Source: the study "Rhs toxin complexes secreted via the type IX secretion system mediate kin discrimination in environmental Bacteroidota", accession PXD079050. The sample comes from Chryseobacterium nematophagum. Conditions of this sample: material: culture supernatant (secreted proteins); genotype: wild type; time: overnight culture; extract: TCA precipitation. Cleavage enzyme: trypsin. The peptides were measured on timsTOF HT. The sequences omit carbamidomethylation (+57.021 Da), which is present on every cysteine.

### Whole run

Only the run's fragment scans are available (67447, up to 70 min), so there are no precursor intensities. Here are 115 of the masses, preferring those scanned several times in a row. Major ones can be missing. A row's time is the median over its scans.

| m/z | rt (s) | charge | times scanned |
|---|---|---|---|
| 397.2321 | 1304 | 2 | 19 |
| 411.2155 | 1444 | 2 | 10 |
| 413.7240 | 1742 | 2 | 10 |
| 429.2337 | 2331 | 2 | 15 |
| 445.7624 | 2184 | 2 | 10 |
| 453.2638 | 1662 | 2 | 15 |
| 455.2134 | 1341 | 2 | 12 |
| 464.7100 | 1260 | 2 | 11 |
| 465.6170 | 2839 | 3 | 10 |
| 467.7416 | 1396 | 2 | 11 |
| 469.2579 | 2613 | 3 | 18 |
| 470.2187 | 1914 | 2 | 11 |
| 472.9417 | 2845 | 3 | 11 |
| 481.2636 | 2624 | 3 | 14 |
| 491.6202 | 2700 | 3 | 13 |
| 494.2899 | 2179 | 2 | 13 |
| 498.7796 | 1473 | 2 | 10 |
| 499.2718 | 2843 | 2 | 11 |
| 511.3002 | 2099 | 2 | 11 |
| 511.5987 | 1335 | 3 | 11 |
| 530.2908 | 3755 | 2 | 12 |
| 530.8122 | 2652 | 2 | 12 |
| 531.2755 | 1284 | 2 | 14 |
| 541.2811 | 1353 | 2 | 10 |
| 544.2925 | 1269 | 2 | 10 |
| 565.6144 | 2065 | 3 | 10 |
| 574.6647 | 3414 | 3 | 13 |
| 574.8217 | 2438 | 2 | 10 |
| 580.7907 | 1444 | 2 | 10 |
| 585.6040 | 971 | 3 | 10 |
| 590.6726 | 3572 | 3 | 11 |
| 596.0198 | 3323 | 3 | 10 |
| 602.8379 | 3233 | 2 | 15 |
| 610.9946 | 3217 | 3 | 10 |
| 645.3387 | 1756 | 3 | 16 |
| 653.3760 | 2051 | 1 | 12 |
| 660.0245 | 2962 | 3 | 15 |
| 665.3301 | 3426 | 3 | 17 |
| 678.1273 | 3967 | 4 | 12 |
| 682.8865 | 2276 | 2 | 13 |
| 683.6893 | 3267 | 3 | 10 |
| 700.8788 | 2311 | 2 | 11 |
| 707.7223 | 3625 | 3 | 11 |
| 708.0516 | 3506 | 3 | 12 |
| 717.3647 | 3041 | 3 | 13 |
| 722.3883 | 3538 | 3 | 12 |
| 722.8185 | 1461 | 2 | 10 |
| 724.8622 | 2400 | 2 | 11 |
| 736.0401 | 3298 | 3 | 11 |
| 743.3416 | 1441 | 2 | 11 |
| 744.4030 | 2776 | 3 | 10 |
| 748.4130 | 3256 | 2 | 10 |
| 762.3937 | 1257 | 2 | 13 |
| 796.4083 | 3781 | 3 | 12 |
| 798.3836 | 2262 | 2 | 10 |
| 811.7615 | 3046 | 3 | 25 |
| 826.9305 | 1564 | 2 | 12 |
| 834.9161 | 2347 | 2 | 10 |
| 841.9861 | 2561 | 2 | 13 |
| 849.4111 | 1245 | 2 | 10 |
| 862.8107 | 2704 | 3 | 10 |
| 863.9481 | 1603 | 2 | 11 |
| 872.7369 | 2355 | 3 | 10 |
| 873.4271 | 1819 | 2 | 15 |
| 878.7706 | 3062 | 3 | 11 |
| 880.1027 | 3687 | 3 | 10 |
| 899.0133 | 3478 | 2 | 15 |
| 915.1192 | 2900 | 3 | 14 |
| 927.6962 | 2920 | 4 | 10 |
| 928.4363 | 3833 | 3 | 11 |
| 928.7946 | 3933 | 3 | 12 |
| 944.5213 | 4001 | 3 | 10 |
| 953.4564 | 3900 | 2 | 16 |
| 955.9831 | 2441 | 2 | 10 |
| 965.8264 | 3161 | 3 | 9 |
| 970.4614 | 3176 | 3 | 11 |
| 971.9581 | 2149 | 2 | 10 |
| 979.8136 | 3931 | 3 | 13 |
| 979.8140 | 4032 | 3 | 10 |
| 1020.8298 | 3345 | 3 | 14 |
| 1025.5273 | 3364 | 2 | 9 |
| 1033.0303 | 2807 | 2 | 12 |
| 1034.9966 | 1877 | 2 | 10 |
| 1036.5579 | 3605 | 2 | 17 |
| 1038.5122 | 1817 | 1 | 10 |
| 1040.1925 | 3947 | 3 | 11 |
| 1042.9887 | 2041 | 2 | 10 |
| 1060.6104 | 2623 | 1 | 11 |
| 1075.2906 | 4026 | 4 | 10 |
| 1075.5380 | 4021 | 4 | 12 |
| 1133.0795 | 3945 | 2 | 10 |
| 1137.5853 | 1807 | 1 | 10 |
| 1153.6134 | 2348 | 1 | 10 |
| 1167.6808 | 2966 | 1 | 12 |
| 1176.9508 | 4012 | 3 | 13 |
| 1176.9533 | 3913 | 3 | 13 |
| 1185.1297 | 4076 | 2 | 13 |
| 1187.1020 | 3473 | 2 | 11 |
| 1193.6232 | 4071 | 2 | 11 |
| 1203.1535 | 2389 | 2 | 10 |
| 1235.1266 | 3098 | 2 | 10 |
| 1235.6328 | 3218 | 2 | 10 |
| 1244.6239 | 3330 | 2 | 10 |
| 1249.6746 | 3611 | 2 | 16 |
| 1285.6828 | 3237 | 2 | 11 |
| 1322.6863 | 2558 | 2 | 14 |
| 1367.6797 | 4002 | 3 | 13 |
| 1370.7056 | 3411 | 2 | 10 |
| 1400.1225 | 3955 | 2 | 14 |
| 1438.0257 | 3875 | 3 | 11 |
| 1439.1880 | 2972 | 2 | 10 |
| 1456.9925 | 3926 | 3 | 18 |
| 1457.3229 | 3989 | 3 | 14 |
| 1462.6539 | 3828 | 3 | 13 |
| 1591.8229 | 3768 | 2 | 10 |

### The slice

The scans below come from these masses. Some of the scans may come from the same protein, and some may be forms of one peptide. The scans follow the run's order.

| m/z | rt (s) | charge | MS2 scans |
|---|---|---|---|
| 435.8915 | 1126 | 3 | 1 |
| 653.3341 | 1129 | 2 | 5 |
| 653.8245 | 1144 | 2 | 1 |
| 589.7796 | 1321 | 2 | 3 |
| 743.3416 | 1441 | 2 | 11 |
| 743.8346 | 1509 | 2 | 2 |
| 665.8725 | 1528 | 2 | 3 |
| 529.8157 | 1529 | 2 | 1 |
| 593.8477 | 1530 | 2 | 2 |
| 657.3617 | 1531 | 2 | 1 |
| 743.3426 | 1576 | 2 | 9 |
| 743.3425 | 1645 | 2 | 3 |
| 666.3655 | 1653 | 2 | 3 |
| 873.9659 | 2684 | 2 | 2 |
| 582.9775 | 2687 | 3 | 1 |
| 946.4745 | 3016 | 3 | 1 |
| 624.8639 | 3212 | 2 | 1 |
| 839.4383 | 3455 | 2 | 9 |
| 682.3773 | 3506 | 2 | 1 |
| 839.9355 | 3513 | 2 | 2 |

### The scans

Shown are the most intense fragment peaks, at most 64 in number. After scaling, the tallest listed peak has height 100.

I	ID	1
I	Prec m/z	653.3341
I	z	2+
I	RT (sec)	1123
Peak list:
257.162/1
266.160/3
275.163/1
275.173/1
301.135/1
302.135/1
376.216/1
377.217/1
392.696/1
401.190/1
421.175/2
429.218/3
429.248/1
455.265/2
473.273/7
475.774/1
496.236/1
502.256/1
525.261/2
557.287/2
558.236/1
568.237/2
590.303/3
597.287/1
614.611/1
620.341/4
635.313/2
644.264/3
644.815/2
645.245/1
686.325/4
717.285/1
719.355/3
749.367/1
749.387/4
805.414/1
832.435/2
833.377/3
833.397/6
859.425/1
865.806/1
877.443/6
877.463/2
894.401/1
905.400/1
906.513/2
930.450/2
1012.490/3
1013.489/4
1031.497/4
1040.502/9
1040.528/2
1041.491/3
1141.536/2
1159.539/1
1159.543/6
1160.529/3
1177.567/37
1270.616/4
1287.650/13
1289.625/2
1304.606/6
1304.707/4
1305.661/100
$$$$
Fragment annotation: y2-H2O = 257.162 | b2 = 266.160 | y2 = 275.173 | y3 = 376.216 | YQE internal = 421.175 | b3 = 429.218 | y4-H2O = 455.265 | y4 = 473.273 | b4 = 557.287 | YQEF internal = 568.237 | y5 = 620.341 | p-NH3^2 = 644.815 | b5 = 686.325 | y6 = 749.387 | b6 = 833.397 | y7-H2O = 859.425 | y7 = 877.443 | b7 = 930.450 | b8-H2O = 1013.489 | b8 = 1031.497 | y8 = 1040.502 | b9-H2O = 1141.536 | b9 = 1159.543 | y9-NH3 = 1160.529 | y9 = 1177.567 | p = 1305.661
Best match: KHYQEFPTQK
Certainty: very strong
From: Uncharacterized protein (D1632_17050, A0A3M7L5L1)

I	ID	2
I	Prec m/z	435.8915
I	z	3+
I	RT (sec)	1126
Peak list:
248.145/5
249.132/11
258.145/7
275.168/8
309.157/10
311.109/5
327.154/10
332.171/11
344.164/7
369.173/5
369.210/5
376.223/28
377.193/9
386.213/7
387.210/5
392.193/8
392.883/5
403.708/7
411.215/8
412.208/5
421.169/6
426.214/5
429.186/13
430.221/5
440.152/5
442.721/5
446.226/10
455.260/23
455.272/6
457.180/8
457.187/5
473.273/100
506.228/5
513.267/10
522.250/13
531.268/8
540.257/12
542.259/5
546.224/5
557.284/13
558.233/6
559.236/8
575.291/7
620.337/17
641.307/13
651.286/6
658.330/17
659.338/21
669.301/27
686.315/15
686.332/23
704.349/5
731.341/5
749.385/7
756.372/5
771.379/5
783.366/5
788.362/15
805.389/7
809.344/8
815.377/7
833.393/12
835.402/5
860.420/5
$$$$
Same neutral mass as scan 1, in a different charge state and at about the same time. Recurring here: that scan's b4, b5, b6, y2, y3, y4, y5 and y6.
Fragment annotation: b2-NH3 = 249.132 | y2-NH3 = 258.145 | y2 = 275.168 | y3 = 376.223 | b3-H2O = 411.215 | HYQ internal = 429.186 | p-NH3^3 = 430.221 | y4-H2O = 455.260 | y4 = 473.273 | b4-NH3 = 540.257 | b4 = 557.284 | HYQE internal = 558.233 | y5 = 620.337 | a5 = 658.330 | b5-NH3 = 669.301 | b5 = 686.332 | y6 = 749.385 | b6-H2O = 815.377 | b6 = 833.393 | y7-NH3 = 860.420
Best match: KHYQEFPTQK
Certainty: very strong
From: Uncharacterized protein (D1632_17050, A0A3M7L5L1)

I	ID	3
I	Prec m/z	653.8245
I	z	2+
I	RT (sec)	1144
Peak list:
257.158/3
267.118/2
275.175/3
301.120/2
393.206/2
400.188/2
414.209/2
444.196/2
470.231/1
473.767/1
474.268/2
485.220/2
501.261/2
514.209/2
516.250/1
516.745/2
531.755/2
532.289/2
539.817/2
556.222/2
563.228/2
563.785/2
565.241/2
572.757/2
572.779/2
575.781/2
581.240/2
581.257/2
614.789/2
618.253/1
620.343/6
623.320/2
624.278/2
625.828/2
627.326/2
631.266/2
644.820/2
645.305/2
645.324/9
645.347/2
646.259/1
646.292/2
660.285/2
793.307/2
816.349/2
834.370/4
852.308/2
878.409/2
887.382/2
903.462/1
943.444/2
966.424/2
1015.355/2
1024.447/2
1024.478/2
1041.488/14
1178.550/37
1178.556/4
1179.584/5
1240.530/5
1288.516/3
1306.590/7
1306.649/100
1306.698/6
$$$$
Fragment annotation: y2 = 275.175 | b8^2 = 516.745 | y9-NH3^2 = 581.257 | y5 = 620.343 | p-H2O^2 = 644.820 | p-NH3^2 = 645.305 | b6 = 834.370 | y8-NH3 = 1024.478 | y8 = 1041.488 | y9 = 1178.550 | p = 1306.649
Best match: KHYEEFPTQK
Certainty: very strong
From: Uncharacterized protein (D1632_17050, A0A3M7L5L1) (or a close relative)

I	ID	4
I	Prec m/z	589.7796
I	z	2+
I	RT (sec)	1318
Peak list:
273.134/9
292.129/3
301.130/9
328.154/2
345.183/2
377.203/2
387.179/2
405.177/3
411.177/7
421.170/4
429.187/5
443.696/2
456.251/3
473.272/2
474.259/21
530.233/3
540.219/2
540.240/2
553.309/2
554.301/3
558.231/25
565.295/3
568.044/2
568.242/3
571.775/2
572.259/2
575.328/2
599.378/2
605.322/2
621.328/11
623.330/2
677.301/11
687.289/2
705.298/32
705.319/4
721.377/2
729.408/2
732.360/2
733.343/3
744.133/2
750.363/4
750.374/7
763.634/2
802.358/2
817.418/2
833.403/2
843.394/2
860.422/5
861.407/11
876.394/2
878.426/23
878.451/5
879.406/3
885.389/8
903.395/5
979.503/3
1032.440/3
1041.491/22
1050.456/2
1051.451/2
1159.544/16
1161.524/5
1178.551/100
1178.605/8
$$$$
Fragment annotation: a2 = 273.134 | YQ internal = 292.129 | b2 = 301.130 | y3 = 377.203 | QEF internal = 405.177 | b3-H2O = 411.177 | YQE internal = 421.170 | b3 = 429.187 | b7-NH3^2 = 443.696 | y4-H2O = 456.251 | y4 = 474.259 | a4 = 530.233 | b4-H2O = 540.219 | b4 = 558.231 | YQEF internal = 568.242 | y5 = 621.328 | a5 = 677.301 | b5-H2O = 687.289 | b5 = 705.298 | y6-H2O = 732.360 | y6-NH3 = 733.343 | y6 = 750.363 | b6 = 802.358 | y7-H2O = 860.422 | y7-NH3 = 861.407 | y7 = 878.426 | b7-H2O = 885.389 | b7 = 903.395 | b8 = 1032.440 | y8 = 1041.491 | p = 1178.551
Best match: HYQEFPTQ[Deamidated]K
Certainty: very strong
From: Uncharacterized protein (D1632_17050, A0A3M7L5L1)

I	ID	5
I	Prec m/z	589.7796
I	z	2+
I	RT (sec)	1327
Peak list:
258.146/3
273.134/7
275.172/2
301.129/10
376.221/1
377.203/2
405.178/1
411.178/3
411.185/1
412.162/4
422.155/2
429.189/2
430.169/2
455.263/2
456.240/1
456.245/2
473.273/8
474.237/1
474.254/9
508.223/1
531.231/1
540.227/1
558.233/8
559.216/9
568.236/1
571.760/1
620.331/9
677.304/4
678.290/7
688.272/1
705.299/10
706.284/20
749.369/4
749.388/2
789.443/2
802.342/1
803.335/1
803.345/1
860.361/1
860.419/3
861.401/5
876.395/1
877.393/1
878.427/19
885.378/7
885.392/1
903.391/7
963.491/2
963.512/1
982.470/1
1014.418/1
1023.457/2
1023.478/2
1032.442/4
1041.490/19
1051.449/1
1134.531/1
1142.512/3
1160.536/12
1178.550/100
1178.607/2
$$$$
Against scan 3, this peptide measures about 128.09 Da lighter. The peaks in common include that scan's y2 and y8. Shifted by that mass: that scan's b6 to 706.284 (b5 here).
Fragment annotation: y2-NH3 = 258.146 | a2 = 273.134 | y2 = 275.172 | b2 = 301.129 | y3 = 376.221 | b3-H2O = 412.162 | YEE internal = 422.155 | b3 = 430.169 | y4-H2O = 455.263 | y4-NH3 = 456.245 | y4 = 473.273 | FPTQ internal = 474.237 | b4 = 559.216 | a5 = 678.290 | b5-H2O = 688.272 | b5 = 706.284 | y6 = 749.388 | b6 = 803.335 | y7-H2O = 860.419 | y7-NH3 = 861.401 | y7 = 878.427 | y8-H2O = 1023.478 | b8 = 1032.442 | y8 = 1041.490 | p = 1178.550
Best match: HYEEFPTQK
Certainty: very strong
From: Uncharacterized protein (D1632_17050, A0A3M7L5L1) (or a close relative)

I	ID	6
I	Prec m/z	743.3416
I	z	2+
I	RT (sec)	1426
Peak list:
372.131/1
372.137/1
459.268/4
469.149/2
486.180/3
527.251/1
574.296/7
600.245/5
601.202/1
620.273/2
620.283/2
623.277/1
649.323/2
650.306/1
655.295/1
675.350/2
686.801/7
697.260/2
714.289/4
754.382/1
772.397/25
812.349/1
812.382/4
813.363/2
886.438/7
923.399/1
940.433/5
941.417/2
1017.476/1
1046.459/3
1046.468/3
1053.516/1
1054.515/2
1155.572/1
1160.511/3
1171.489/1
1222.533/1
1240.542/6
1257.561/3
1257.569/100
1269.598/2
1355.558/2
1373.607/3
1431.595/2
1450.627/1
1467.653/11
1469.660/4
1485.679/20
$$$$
Fragment annotation: PNC internal = 372.131 | y4 = 459.268 | PNCN internal = 486.180 | y5 = 574.296 | b5 = 600.245 | y11-H2O^2 = 620.283 | y12^2 = 686.801 | b6-NH3 = 697.260 | b6 = 714.289 | y7-H2O = 754.382 | y7 = 772.397 | y8 = 886.438 | y9 = 1046.468 | y10 = 1160.511 | y11-NH3 = 1240.542 | y11 = 1257.561 | y12-NH3 = 1355.558 | p = 1485.679
Best match: IDPNCNPTN[Deamidated]GINR
Certainty: very strong
From: Uncharacterized protein (D1632_17050, A0A3M7L5L1)

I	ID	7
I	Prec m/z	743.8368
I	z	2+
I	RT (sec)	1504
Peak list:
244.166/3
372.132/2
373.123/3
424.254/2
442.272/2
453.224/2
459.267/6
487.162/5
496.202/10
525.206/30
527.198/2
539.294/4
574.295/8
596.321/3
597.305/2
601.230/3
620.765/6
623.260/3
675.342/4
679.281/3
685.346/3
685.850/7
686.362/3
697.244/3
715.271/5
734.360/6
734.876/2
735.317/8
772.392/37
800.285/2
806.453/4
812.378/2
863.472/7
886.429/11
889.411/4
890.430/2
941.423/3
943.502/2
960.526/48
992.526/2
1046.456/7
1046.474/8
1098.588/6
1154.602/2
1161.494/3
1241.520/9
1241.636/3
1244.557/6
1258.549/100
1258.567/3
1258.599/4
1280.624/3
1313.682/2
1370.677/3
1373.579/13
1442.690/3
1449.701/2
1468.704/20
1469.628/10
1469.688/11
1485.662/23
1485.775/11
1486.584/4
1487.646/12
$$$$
Against scan 6, this peptide measures about 0.99 Da heavier. Shared peaks include that scan's y4, y5, y7, y8 and y9. Moved by the same mass: that scan's b5 to 601.230, b6 to 715.271, y10 to 1161.494, y11 to 1258.549.
Fragment annotation: CNP internal = 372.132 | y4 = 459.267 | PN[Deamidated]CN internal = 487.162 | y5 = 574.295 | b5 = 601.230 | y6 = 675.342 | b6 = 715.271 | p-NH3^2 = 735.317 | y7 = 772.392 | y8 = 886.429 | y9 = 1046.474 | y10 = 1161.494 | y11-NH3 = 1241.520 | y11 = 1258.549 | y12 = 1373.579
Best match: IDPN[Deamidated]CNPTN[Deamidated]GINR
Certainty: very strong
From: Uncharacterized protein (D1632_17050, A0A3M7L5L1)

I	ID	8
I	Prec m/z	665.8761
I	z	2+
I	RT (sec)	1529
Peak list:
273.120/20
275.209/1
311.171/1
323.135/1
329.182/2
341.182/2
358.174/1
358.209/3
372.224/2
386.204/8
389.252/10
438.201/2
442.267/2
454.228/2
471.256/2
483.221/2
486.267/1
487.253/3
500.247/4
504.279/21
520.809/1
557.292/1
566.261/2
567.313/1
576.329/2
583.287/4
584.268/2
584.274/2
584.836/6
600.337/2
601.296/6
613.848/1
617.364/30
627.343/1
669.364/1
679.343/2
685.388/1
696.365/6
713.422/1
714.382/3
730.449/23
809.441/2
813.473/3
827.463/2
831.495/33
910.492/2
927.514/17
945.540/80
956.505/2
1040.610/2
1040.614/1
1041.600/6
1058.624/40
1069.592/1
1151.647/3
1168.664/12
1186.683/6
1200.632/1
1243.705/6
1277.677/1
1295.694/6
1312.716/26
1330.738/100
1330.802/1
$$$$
Fragment annotation: b3 = 273.120 | y2 = 275.209 | INT-H2O internal = 311.171 | INT internal = 329.182 | DNK internal = 358.174 | a4 = 358.209 | y3-NH3 = 372.224 | b4 = 386.204 | y3 = 389.252 | INTI internal = 442.267 | IDNK internal = 471.256 | b5-NH3 = 483.221 | y4-H2O = 486.267 | y4-NH3 = 487.253 | b5 = 500.247 | y4 = 504.279 | y9-H2O^2 = 520.809 | b6-H2O = 583.287 | b6-NH3 = 584.268 | y10-H2O^2 = 584.836 | y5-NH3 = 600.337 | b6 = 601.296 | y11-NH3^2 = 613.848 | y5 = 617.364 | b7-H2O = 696.365 | y6-NH3 = 713.422 | b7 = 714.382 | y6 = 730.449 | b8 = 827.463 | y7 = 831.495 | y8 = 945.540 | y9-H2O = 1040.610 | y9-NH3 = 1041.600 | y9 = 1058.624 | y10-H2O = 1168.664 | y10 = 1186.683 | y11 = 1243.705 | p = 1330.738
Best match: SGQINTIIDNKK
Certainty: very strong
From: Uncharacterized protein (D1632_17050, A0A3M7L5L1)

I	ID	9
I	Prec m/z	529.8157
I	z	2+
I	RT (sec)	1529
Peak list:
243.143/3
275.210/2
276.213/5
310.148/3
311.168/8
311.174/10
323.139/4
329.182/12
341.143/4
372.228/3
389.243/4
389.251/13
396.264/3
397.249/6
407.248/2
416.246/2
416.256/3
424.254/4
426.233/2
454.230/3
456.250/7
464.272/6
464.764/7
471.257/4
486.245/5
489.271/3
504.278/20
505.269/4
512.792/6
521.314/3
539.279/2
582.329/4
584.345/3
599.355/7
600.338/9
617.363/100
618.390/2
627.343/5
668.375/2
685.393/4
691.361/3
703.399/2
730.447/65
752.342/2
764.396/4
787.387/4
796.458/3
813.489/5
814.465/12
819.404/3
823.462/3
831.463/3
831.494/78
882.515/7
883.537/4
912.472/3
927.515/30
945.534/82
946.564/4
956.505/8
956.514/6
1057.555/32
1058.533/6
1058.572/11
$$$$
Relative to scan 8, the neutral mass is about 272.12 Da lighter. Recurring here: scan 8's y2, y3, y4, y5, y6, y7 and y8. Moved by the same mass: scan 8's b6 to 329.182 (b3 here).
Fragment annotation: NK internal = 243.143 | y2 = 275.210 | b3-H2O = 311.174 | b3 = 329.182 | y3-NH3 = 372.228 | y3 = 389.251 | y7-H2O^2 = 407.248 | y7^2 = 416.246 | b4-H2O = 424.254 | y8-H2O^2 = 464.272 | y8-NH3^2 = 464.764 | IDNK internal = 471.257 | y4 = 504.278 | y5-H2O = 599.355 | y5-NH3 = 600.338 | y5 = 617.363 | y6 = 730.447 | y7-H2O = 813.489 | y7-NH3 = 814.465 | y7 = 831.494 | y8 = 945.534
Best match: INTIIDNKK
Certainty: very strong
From: Uncharacterized protein (D1632_17050, A0A3M7L5L1)

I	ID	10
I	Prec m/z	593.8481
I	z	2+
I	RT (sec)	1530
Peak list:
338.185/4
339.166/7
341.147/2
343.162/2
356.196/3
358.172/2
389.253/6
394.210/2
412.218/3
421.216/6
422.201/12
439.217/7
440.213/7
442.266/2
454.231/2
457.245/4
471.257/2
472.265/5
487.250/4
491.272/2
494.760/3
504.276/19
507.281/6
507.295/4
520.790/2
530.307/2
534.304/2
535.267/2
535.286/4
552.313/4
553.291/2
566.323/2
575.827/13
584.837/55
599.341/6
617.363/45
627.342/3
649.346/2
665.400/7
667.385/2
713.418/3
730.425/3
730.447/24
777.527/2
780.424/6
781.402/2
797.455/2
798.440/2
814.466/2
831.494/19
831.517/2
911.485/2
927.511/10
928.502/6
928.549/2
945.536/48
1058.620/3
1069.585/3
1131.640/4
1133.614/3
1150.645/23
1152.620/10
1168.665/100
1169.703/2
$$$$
Against scan 9, the neutral mass is about 128.06 Da heavier. Shared peaks include scan 9's y3, y4, y5, y6, y7 and y8. Moved by the same mass: scan 9's b3 to 457.245 (b4 here).
Fragment annotation: b3-H2O = 338.185 | b3-NH3 = 339.166 | IDN internal = 343.162 | b3 = 356.196 | DNK internal = 358.172 | y3 = 389.253 | b4-NH3 = 440.213 | INTI internal = 442.266 | b4 = 457.245 | IDNK internal = 471.257 | y4-NH3 = 487.250 | y4 = 504.276 | b9^2 = 520.790 | b5-H2O = 552.313 | b5-NH3 = 553.291 | p-H2O^2 = 584.837 | y5-H2O = 599.341 | y5 = 617.363 | b6-H2O = 665.400 | y6-NH3 = 713.418 | y6 = 730.447 | b7-H2O = 780.424 | b7-NH3 = 781.402 | b7 = 798.440 | y7-NH3 = 814.466 | y7 = 831.494 | y8-H2O = 927.511 | y8-NH3 = 928.502 | y8 = 945.536 | y9 = 1058.620
Best match: QINTIIDNKK
Certainty: very strong
From: Uncharacterized protein (D1632_17050, A0A3M7L5L1)

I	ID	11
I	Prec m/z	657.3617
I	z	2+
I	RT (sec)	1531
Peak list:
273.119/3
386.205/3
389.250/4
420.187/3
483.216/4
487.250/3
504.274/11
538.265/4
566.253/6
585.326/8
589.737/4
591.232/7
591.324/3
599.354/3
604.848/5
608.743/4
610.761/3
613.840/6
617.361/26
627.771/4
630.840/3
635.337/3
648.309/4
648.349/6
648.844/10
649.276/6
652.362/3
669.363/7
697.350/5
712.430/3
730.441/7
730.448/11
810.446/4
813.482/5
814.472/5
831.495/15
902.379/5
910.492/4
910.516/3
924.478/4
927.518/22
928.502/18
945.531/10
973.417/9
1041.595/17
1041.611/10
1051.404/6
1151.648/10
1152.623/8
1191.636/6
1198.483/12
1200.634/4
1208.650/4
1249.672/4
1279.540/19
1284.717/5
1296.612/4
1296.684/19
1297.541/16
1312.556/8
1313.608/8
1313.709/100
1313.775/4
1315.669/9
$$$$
Against scan 8, this peptide measures about 17.03 Da lighter. Recurring here: that scan's b3, b4, y3, y4, y5, y6 and y7. Shifted by that mass: that scan's b5 to 483.216, b7 to 697.350, b8 to 810.446, y8 to 928.502, y9 to 1041.595.
Fragment annotation: b3 = 273.119 | b4 = 386.205 | y3 = 389.250 | b5 = 483.216 | y4-NH3 = 487.250 | y4 = 504.274 | b6-H2O = 566.253 | y10^2 = 585.326 | y5-H2O = 599.354 | y11^2 = 613.840 | y5 = 617.361 | p-H2O^2 = 648.349 | p-NH3^2 = 648.844 | b7 = 697.350 | y6-H2O = 712.430 | y6 = 730.448 | b8 = 810.446 | y7-H2O = 813.482 | y7-NH3 = 814.472 | y7 = 831.495 | y8-H2O = 910.492 | y8 = 928.502 | y9 = 1041.595 | y10-H2O = 1151.648 | y10-NH3 = 1152.623 | y11-H2O = 1208.650 | p = 1313.709
Best match: SGQIN[Ammonia-loss]TIIDNKK
Certainty: moderate
From: Uncharacterized protein (D1632_17050, A0A3M7L5L1), if the peptide is right

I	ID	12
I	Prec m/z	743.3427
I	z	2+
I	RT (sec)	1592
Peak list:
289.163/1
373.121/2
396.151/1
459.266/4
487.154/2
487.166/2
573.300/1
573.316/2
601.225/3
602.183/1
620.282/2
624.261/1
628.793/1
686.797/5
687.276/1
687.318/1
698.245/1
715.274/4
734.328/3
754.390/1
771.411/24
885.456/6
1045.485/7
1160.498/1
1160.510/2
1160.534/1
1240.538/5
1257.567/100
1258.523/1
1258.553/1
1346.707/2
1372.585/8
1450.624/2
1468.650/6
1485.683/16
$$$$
The same precursor as scan 6, but 3 min later. A modification may sit on another residue here, which would move the fragments between the two sites. Recurring here: that scan's y4, y10, y11 and y12^2.
Fragment annotation: y2 = 289.163 | PN[Deamidated]C internal = 373.121 | y4 = 459.266 | y5 = 573.316 | b5 = 601.225 | y11-H2O^2 = 620.282 | y12^2 = 686.797 | a6 = 687.276 | b6-NH3 = 698.245 | b6 = 715.274 | p-H2O^2 = 734.328 | y7-NH3 = 754.390 | y7 = 771.411 | y8 = 885.456 | y9 = 1045.485 | y10 = 1160.510 | y11-NH3 = 1240.538 | y11 = 1257.567 | y12 = 1372.585 | p = 1485.683
Best match: IDPN[Deamidated]CNPTNGINR
Certainty: very strong
From: Uncharacterized protein (D1632_17050, A0A3M7L5L1)

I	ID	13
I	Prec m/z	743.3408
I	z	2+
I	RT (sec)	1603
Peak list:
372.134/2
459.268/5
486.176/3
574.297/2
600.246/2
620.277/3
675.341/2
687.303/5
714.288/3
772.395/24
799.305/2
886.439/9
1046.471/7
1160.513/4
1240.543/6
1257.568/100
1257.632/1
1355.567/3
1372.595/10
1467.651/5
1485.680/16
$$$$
Same precursor as scan 6, but 3 min later. Shared peaks include scan 6's b6, y4, y5, y7, y8, y9, y10 and y11.
Fragment annotation: PNC internal = 372.134 | y4 = 459.268 | PNCN internal = 486.176 | y5 = 574.297 | b5 = 600.246 | y11-H2O^2 = 620.277 | y6 = 675.341 | b6 = 714.288 | y7 = 772.395 | y8 = 886.439 | y9 = 1046.471 | y10 = 1160.513 | y11-NH3 = 1240.543 | y11 = 1257.568 | y12-NH3 = 1355.567 | y12 = 1372.595 | p = 1485.680
Best match: IDPNCNPTN[Deamidated]GINR
Certainty: very strong
From: Uncharacterized protein (D1632_17050, A0A3M7L5L1)

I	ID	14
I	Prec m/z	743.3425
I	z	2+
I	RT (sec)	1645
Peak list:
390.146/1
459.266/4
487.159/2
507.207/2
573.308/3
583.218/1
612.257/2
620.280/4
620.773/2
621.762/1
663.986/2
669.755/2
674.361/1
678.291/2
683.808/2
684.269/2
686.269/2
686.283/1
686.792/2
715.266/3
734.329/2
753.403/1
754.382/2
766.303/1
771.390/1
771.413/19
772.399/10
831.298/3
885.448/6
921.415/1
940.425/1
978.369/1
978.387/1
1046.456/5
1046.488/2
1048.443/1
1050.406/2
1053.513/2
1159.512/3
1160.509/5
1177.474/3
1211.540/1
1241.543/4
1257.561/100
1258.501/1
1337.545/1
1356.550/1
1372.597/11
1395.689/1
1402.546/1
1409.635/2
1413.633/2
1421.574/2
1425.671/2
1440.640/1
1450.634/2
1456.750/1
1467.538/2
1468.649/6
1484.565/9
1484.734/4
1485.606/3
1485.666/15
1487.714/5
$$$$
Same precursor as scan 12. Recurring here: that scan's y4, y5, y7, y8, y10, y11, y12 and y12^2.
Fragment annotation: y4 = 459.266 | PN[Deamidated]CN internal = 487.159 | y5 = 573.308 | b5-H2O = 583.218 | y11-H2O^2 = 620.280 | y11-NH3^2 = 620.773 | y6 = 674.361 | y12-NH3^2 = 678.291 | y12^2 = 686.792 | b6 = 715.266 | p-H2O^2 = 734.329 | y7-H2O = 753.403 | y7-NH3 = 754.382 | y7 = 771.413 | y8 = 885.448 | y10 = 1160.509 | y11 = 1257.561 | y12 = 1372.597 | p = 1485.666
Best match: IDPN[Deamidated]CNPTNGINR
Certainty: weak
Runners-up: IDPNCN[Deamidated]PTNGINR (weak)
Too few site-determining ions to place the modification firmly.
From: Uncharacterized protein (D1632_17050, A0A3M7L5L1)

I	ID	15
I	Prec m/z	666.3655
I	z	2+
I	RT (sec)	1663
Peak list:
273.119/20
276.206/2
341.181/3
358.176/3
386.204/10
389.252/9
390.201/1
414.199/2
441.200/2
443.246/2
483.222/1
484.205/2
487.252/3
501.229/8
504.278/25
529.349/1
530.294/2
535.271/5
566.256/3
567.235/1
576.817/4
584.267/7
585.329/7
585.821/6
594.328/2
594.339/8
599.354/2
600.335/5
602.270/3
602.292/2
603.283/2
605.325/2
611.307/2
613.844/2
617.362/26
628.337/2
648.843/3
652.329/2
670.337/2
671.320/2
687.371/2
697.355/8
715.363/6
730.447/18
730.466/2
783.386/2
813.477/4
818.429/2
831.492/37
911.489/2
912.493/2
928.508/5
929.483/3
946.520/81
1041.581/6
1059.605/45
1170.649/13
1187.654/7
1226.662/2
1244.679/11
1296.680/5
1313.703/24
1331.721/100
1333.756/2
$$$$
Against scan 8, the neutral mass is about 0.98 Da heavier. Recurring here: that scan's b3, b4, y3, y4, y5, y6 and y7. Moved by the same mass: that scan's b5 to 501.229, b7 to 715.363, y8 to 946.520, y9 to 1059.605, y10 to 1187.654.
Fragment annotation: b3 = 273.119 | b4 = 386.204 | y3 = 389.252 | GQIN[Deamidated] internal = 414.199 | b5-H2O = 483.222 | b5-NH3 = 484.205 | y4-NH3 = 487.252 | b5 = 501.229 | y4 = 504.278 | b6-H2O = 584.267 | y10-H2O^2 = 585.329 | y10-NH3^2 = 585.821 | y10^2 = 594.339 | y5-H2O = 599.354 | y5-NH3 = 600.335 | y11-H2O^2 = 613.844 | y5 = 617.362 | a7 = 687.371 | b7-H2O = 697.355 | b7 = 715.363 | y6 = 730.447 | y7-H2O = 813.477 | y7 = 831.492 | y8-H2O = 928.508 | y8 = 946.520 | y9 = 1059.605 | y10 = 1187.654 | y11 = 1244.679 | p = 1331.721
Best match: SGQIN[Deamidated]TIIDNKK
Certainty: very strong
From: Uncharacterized protein (D1632_17050, A0A3M7L5L1)

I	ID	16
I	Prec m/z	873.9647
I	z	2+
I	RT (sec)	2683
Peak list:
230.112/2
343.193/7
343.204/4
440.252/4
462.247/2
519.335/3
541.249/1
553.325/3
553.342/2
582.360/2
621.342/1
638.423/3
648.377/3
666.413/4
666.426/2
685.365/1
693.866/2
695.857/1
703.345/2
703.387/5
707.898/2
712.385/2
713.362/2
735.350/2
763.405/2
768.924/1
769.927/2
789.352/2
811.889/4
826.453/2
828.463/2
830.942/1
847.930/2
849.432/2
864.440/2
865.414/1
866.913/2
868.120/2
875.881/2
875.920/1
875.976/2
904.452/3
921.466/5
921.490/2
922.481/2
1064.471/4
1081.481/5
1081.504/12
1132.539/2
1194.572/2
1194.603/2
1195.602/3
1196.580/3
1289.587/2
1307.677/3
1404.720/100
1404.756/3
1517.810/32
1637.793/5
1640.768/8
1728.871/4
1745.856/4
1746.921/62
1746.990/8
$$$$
Fragment annotation: b2 = 230.112 | b3 = 343.193 | b4 = 440.252 | y4 = 519.335 | y9^2 = 541.249 | b5 = 553.342 | a6 = 638.423 | y5 = 648.377 | b6 = 666.413 | y12-H2O^2 = 693.866 | y6 = 763.405 | b7 = 826.453 | y7 = 864.440 | y8-NH3 = 904.452 | y8 = 921.466 | y9-NH3 = 1064.471 | y9 = 1081.504 | y10 = 1194.572 | y11 = 1307.677 | y12 = 1404.720 | y13 = 1517.810 | p = 1746.921
Best match: TQIPLLCGTDEIMKK
Certainty: very strong
From: Uncharacterized protein (D1632_17050, A0A3M7L5L1)

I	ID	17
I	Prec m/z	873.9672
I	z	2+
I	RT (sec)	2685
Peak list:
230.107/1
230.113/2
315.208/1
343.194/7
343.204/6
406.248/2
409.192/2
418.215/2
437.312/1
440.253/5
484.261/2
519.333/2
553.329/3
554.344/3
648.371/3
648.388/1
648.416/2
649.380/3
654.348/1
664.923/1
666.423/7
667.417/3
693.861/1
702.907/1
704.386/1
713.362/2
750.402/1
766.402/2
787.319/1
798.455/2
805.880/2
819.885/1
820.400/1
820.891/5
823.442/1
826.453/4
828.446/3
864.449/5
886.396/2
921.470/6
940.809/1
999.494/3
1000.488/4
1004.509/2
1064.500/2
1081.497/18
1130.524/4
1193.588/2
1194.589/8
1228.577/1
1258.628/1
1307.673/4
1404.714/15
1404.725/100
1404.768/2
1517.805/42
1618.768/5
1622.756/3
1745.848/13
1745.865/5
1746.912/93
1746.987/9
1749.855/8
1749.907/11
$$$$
Same precursor as scan 16 and at about the same time. The peaks in common include that scan's y5, y7, y8, y9, y10, y11, y12 and y13.
Fragment annotation: b2 = 230.113 | a3 = 315.208 | b3 = 343.194 | y3 = 406.248 | IPLL internal = 437.312 | b4 = 440.253 | PLLC internal = 484.261 | y4 = 519.333 | b5 = 553.329 | y5 = 648.371 | b6-H2O = 648.416 | b6-NH3 = 649.380 | y11^2 = 654.348 | b6 = 666.423 | y12-H2O^2 = 693.861 | y13-H2O^2 = 750.402 | a7 = 798.455 | y14^2 = 823.442 | b7 = 826.453 | y7 = 864.449 | y8 = 921.470 | y9 = 1081.497 | y10 = 1194.589 | b11 = 1228.577 | y11 = 1307.673 | y12 = 1404.725 | y13 = 1517.805 | p = 1746.912
Best match: TQIPLLCGTDEIMKK
Certainty: very strong
From: Uncharacterized protein (D1632_17050, A0A3M7L5L1)

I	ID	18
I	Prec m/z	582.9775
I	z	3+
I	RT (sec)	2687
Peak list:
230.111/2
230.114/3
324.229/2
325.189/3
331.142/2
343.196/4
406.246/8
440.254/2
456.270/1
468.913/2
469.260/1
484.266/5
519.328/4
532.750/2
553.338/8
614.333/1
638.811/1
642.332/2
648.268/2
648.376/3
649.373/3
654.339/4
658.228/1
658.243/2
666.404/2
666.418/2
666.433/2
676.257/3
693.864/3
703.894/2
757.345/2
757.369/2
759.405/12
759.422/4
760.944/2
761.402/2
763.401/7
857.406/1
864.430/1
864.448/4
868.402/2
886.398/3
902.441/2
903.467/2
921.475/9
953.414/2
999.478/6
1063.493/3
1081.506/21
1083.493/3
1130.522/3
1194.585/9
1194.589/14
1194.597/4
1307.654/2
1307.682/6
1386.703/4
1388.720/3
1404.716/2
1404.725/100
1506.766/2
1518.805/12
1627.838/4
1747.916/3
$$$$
Same neutral mass as scan 16, at another charge and at about the same time. Recurring here: scan 16's y5, y6, y7, y8, y9, y10, y11 and y12.
Fragment annotation: b2 = 230.114 | IPL internal = 324.229 | b3-H2O = 325.189 | LCG internal = 331.142 | b3 = 343.196 | y3 = 406.246 | b4 = 440.254 | y12^3 = 468.913 | y4 = 519.328 | y9-NH3^2 = 532.750 | b5 = 553.338 | PLLCGT internal = 642.332 | y5 = 648.376 | y11^2 = 654.339 | b6 = 666.418 | y12-H2O^2 = 693.864 | y13^2 = 759.405 | y6 = 763.401 | y7 = 864.448 | y8-H2O = 903.467 | y8 = 921.475 | y9-H2O = 1063.493 | y9 = 1081.506 | y10 = 1194.585 | y11 = 1307.682 | y12-H2O = 1386.703 | y12 = 1404.725 | y14-H2O = 1627.838
Best match: TQIPLLCGTDEIMKK
Certainty: very strong
From: Uncharacterized protein (D1632_17050, A0A3M7L5L1)

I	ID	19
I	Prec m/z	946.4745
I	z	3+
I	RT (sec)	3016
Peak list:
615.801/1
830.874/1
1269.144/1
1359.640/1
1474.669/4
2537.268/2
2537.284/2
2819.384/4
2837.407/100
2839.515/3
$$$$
Fragment annotation: b14^2 = 830.874 | y22^2 = 1269.144 | b11 = 1359.640 | b12 = 1474.669 | y22 = 2537.284 | p = 2837.407
Best match: HYEEFPTQKAQDDAFNLELSTLIK
Certainty: weak
From: Uncharacterized protein (D1632_17050, A0A3M7L5L1) (or a close relative), if the peptide is right

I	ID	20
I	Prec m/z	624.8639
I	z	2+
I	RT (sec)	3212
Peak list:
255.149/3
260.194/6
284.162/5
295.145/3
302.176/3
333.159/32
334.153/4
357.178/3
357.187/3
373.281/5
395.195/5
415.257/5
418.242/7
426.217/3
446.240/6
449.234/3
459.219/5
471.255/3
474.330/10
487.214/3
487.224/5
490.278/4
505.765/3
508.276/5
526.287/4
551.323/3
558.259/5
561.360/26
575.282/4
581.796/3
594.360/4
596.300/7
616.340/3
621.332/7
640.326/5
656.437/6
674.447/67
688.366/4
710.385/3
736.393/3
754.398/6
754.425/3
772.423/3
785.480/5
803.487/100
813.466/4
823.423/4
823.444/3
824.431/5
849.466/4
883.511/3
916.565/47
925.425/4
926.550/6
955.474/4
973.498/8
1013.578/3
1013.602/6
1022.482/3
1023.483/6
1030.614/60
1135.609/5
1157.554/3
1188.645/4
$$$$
Fragment annotation: y2 = 260.194 | b3 = 333.159 | NLE internal = 357.178 | y3 = 373.281 | LSTL internal = 415.257 | a4 = 418.242 | b4 = 446.240 | y4 = 474.330 | b5-NH3 = 558.259 | y5 = 561.360 | b5 = 575.282 | y6-H2O = 656.437 | y6 = 674.447 | b6 = 688.366 | y7-H2O = 785.480 | y7 = 803.487 | y8 = 916.565 | y9-NH3 = 1013.578 | y9 = 1030.614
Best match: AFNLELSTLIK
Certainty: very strong
From: Uncharacterized protein (D1632_17050, A0A3M7L5L1)

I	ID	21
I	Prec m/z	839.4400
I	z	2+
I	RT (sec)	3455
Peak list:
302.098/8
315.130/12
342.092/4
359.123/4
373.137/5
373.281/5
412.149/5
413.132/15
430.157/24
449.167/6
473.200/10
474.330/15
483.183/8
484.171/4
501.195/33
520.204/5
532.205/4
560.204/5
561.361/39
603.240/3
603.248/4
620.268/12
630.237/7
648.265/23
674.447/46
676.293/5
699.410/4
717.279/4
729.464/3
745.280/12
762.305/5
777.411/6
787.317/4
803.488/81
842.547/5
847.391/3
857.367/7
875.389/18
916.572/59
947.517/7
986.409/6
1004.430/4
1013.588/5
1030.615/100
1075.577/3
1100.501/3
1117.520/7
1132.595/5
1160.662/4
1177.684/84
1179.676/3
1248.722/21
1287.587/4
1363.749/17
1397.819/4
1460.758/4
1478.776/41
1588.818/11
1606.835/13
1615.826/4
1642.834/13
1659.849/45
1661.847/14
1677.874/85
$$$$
Compared with scan 20, the neutral mass is about 429.15 Da heavier. The peaks in common include scan 20's y3, y4, y5, y6, y7, y8 and y9. Moved by the same mass: that scan's b3 to 762.305 (b7 here), b4 to 875.389 (b8 here), b5 to 1004.430 (b9 here), b6 to 1117.520 (b10 here).
Fragment annotation: DDA internal = 302.098 | b3 = 315.130 | QDD internal = 359.123 | y3 = 373.281 | b4-H2O = 412.149 | b4-NH3 = 413.132 | b4 = 430.157 | DDAF internal = 449.167 | a5 = 473.200 | y4 = 474.330 | b5-H2O = 483.183 | b5-NH3 = 484.171 | b5 = 501.195 | y5 = 561.361 | a6 = 620.268 | b6 = 648.265 | y6 = 674.447 | b7-NH3 = 745.280 | b7 = 762.305 | y7 = 803.488 | a8 = 847.391 | b8 = 875.389 | y8 = 916.572 | b9 = 1004.430 | y9-NH3 = 1013.588 | y9 = 1030.615 | b10 = 1117.520 | y10-NH3 = 1160.662 | y10 = 1177.684 | y11 = 1248.722 | b12-H2O = 1287.587 | y12 = 1363.749 | y13-H2O = 1460.758 | y13 = 1478.776 | y14-H2O = 1588.818 | y14 = 1606.835 | p = 1677.874
Best match: AQDDAFNLELSTLIK
Certainty: very strong
From: Uncharacterized protein (D1632_17050, A0A3M7L5L1)
Probably co-isolated: LGVTNPGTAYYMLGGAGLDVTSVTR, 3+, precursor 838.42. Ions: y7 = 777.411 | y9 = 947.517 | y11 = 1075.577 | y12 = 1132.595

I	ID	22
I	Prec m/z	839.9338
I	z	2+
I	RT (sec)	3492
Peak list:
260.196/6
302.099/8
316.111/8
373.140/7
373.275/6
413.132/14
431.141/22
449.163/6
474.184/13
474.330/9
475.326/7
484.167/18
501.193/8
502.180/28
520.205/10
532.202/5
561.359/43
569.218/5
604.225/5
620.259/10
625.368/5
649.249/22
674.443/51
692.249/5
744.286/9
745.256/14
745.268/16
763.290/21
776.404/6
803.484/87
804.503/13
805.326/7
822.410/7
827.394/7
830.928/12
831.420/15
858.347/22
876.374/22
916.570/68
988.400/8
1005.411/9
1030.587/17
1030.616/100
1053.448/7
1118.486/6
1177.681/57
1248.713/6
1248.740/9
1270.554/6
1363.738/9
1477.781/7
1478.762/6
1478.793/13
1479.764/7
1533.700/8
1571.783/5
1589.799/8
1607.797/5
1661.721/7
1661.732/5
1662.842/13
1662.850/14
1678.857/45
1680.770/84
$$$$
Against scan 21, the neutral mass is about 0.99 Da heavier. Recurring here: that scan's y6, y7, y8, y9, y10, y11, y12 and y13. Moved by the same mass: scan 21's b3 to 316.111, b4 to 431.141, b5 to 502.180, b6 to 649.249, b7 to 763.290.
Fragment annotation: y2 = 260.196 | DDA internal = 302.099 | b3 = 316.111 | y3 = 373.275 | b4-H2O = 413.132 | b4 = 431.141 | DDAF internal = 449.163 | a5 = 474.184 | y4 = 474.330 | b5-H2O = 484.167 | b5 = 502.180 | y5 = 561.359 | b6 = 649.249 | y6 = 674.443 | b7-H2O = 745.268 | b7 = 763.290 | y7 = 803.484 | p-H2O^2 = 830.928 | p-NH3^2 = 831.420 | b8-H2O = 858.347 | b8 = 876.374 | y8 = 916.570 | b9-NH3 = 988.400 | b9 = 1005.411 | y9 = 1030.616 | b10 = 1118.486 | y10 = 1177.681 | y11 = 1248.713 | y12 = 1363.738 | y13 = 1478.762 | y13 iso1 = 1479.764 | y14-H2O = 1589.799 | y14 = 1607.797 | p = 1678.857
Best match: AQ[Deamidated]DDAFNLELSTLIK
Certainty: very strong
From: Uncharacterized protein (D1632_17050, A0A3M7L5L1)

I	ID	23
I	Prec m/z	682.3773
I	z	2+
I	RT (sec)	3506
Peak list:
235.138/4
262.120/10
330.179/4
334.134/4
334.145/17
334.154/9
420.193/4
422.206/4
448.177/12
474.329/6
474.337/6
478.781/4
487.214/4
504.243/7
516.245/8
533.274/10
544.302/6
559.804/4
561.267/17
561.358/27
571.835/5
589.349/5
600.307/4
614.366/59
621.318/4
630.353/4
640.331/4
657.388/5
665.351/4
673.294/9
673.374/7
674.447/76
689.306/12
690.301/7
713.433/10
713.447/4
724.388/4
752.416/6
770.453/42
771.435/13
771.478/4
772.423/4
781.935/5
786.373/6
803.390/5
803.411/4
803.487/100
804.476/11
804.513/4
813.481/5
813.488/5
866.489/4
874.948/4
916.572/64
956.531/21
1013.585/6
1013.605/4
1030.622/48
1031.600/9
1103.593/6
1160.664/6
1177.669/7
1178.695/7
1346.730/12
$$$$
Compared with scan 20, this peptide measures about 115.03 Da heavier. Recurring here: scan 20's y4, y5, y6, y7, y8 and y9. Moved by the same mass: that scan's b3 to 448.177 (b4 here), b4 to 561.267 (b5 here), b5 to 690.301 (b6 here), b6 to 803.390 (b7 here).
Fragment annotation: FN internal = 262.120 | b3 = 334.145 | b4 = 448.177 | y4 = 474.329 | FNLE internal = 504.243 | a5 = 533.274 | b5 = 561.267 | y5 = 561.358 | y10^2 = 589.349 | b6-NH3 = 673.294 | p-H2O^2 = 673.374 | y6 = 674.447 | b6 = 690.301 | b7-NH3 = 786.373 | b7 = 803.390 | y7 = 803.487 | y8 = 916.572 | y9-NH3 = 1013.585 | y9 = 1030.622 | y10-NH3 = 1160.664 | y10 = 1177.669
Best match: DAFNLELSTLIK
Certainty: very strong
From: Uncharacterized protein (D1632_17050, A0A3M7L5L1)

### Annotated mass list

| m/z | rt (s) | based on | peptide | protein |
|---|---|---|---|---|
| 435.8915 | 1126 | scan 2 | KHYQEFPTQK | Uncharacterized protein (A0A3M7L5L1) |
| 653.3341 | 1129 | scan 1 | KHYQEFPTQK | Uncharacterized protein (A0A3M7L5L1) |
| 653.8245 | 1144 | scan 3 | KHYEEFPTQK | Uncharacterized protein (A0A3M7L5L1) (or a close relative) |
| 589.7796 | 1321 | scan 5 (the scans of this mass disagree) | HYEEFPTQK | Uncharacterized protein (A0A3M7L5L1) (or a close relative) |
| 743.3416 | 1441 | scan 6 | IDPNCNPTN[Deamidated]GINR | Uncharacterized protein (A0A3M7L5L1) |
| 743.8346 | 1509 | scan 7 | IDPN[Deamidated]CNPTN[Deamidated]GINR | Uncharacterized protein (A0A3M7L5L1) |
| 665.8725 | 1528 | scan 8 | SGQINTIIDNKK | Uncharacterized protein (A0A3M7L5L1) |
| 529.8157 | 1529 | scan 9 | INTIIDNKK | Uncharacterized protein (A0A3M7L5L1) |
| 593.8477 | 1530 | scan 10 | QINTIIDNKK | Uncharacterized protein (A0A3M7L5L1) |
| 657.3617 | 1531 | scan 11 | SGQIN[Ammonia-loss]TIIDNKK (uncertain) | Uncharacterized protein (A0A3M7L5L1), if the peptide is right |
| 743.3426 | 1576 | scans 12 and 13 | IDPN[Deamidated]CNPTNGINR | Uncharacterized protein (A0A3M7L5L1) |
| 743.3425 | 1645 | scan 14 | IDPN[Deamidated]CNPTNGINR (site uncertain) | Uncharacterized protein (A0A3M7L5L1) |
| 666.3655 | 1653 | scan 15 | SGQIN[Deamidated]TIIDNKK | Uncharacterized protein (A0A3M7L5L1) |
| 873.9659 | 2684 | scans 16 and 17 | TQIPLLCGTDEIMKK | Uncharacterized protein (A0A3M7L5L1) |
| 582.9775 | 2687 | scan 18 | TQIPLLCGTDEIMKK | Uncharacterized protein (A0A3M7L5L1) |
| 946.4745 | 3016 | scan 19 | HYEEFPTQKAQDDAFNLELSTLIK (uncertain) | Uncharacterized protein (A0A3M7L5L1) (or a close relative), if the peptide is right |
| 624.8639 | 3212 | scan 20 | AFNLELSTLIK | Uncharacterized protein (A0A3M7L5L1) |
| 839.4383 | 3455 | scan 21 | AQDDAFNLELSTLIK | Uncharacterized protein (A0A3M7L5L1) |
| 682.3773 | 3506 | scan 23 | DAFNLELSTLIK | Uncharacterized protein (A0A3M7L5L1) |
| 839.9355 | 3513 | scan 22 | AQ[Deamidated]DDAFNLELSTLIK | Uncharacterized protein (A0A3M7L5L1) |

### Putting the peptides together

- Scans 1, 2, 3, 4, 5, 6, 7, 8, 9, 10, 12, 13, 14, 15, 16, 17, 18, 20, 21, 22 and 23: 12 peptides of Uncharacterized protein (D1632_17050, A0A3M7L5L1). These scans cover residues 22-72 and 135-147 of its 530 residues. 2 of the peptides could also come from a close relative. Scans 11 and 19 may belong here too.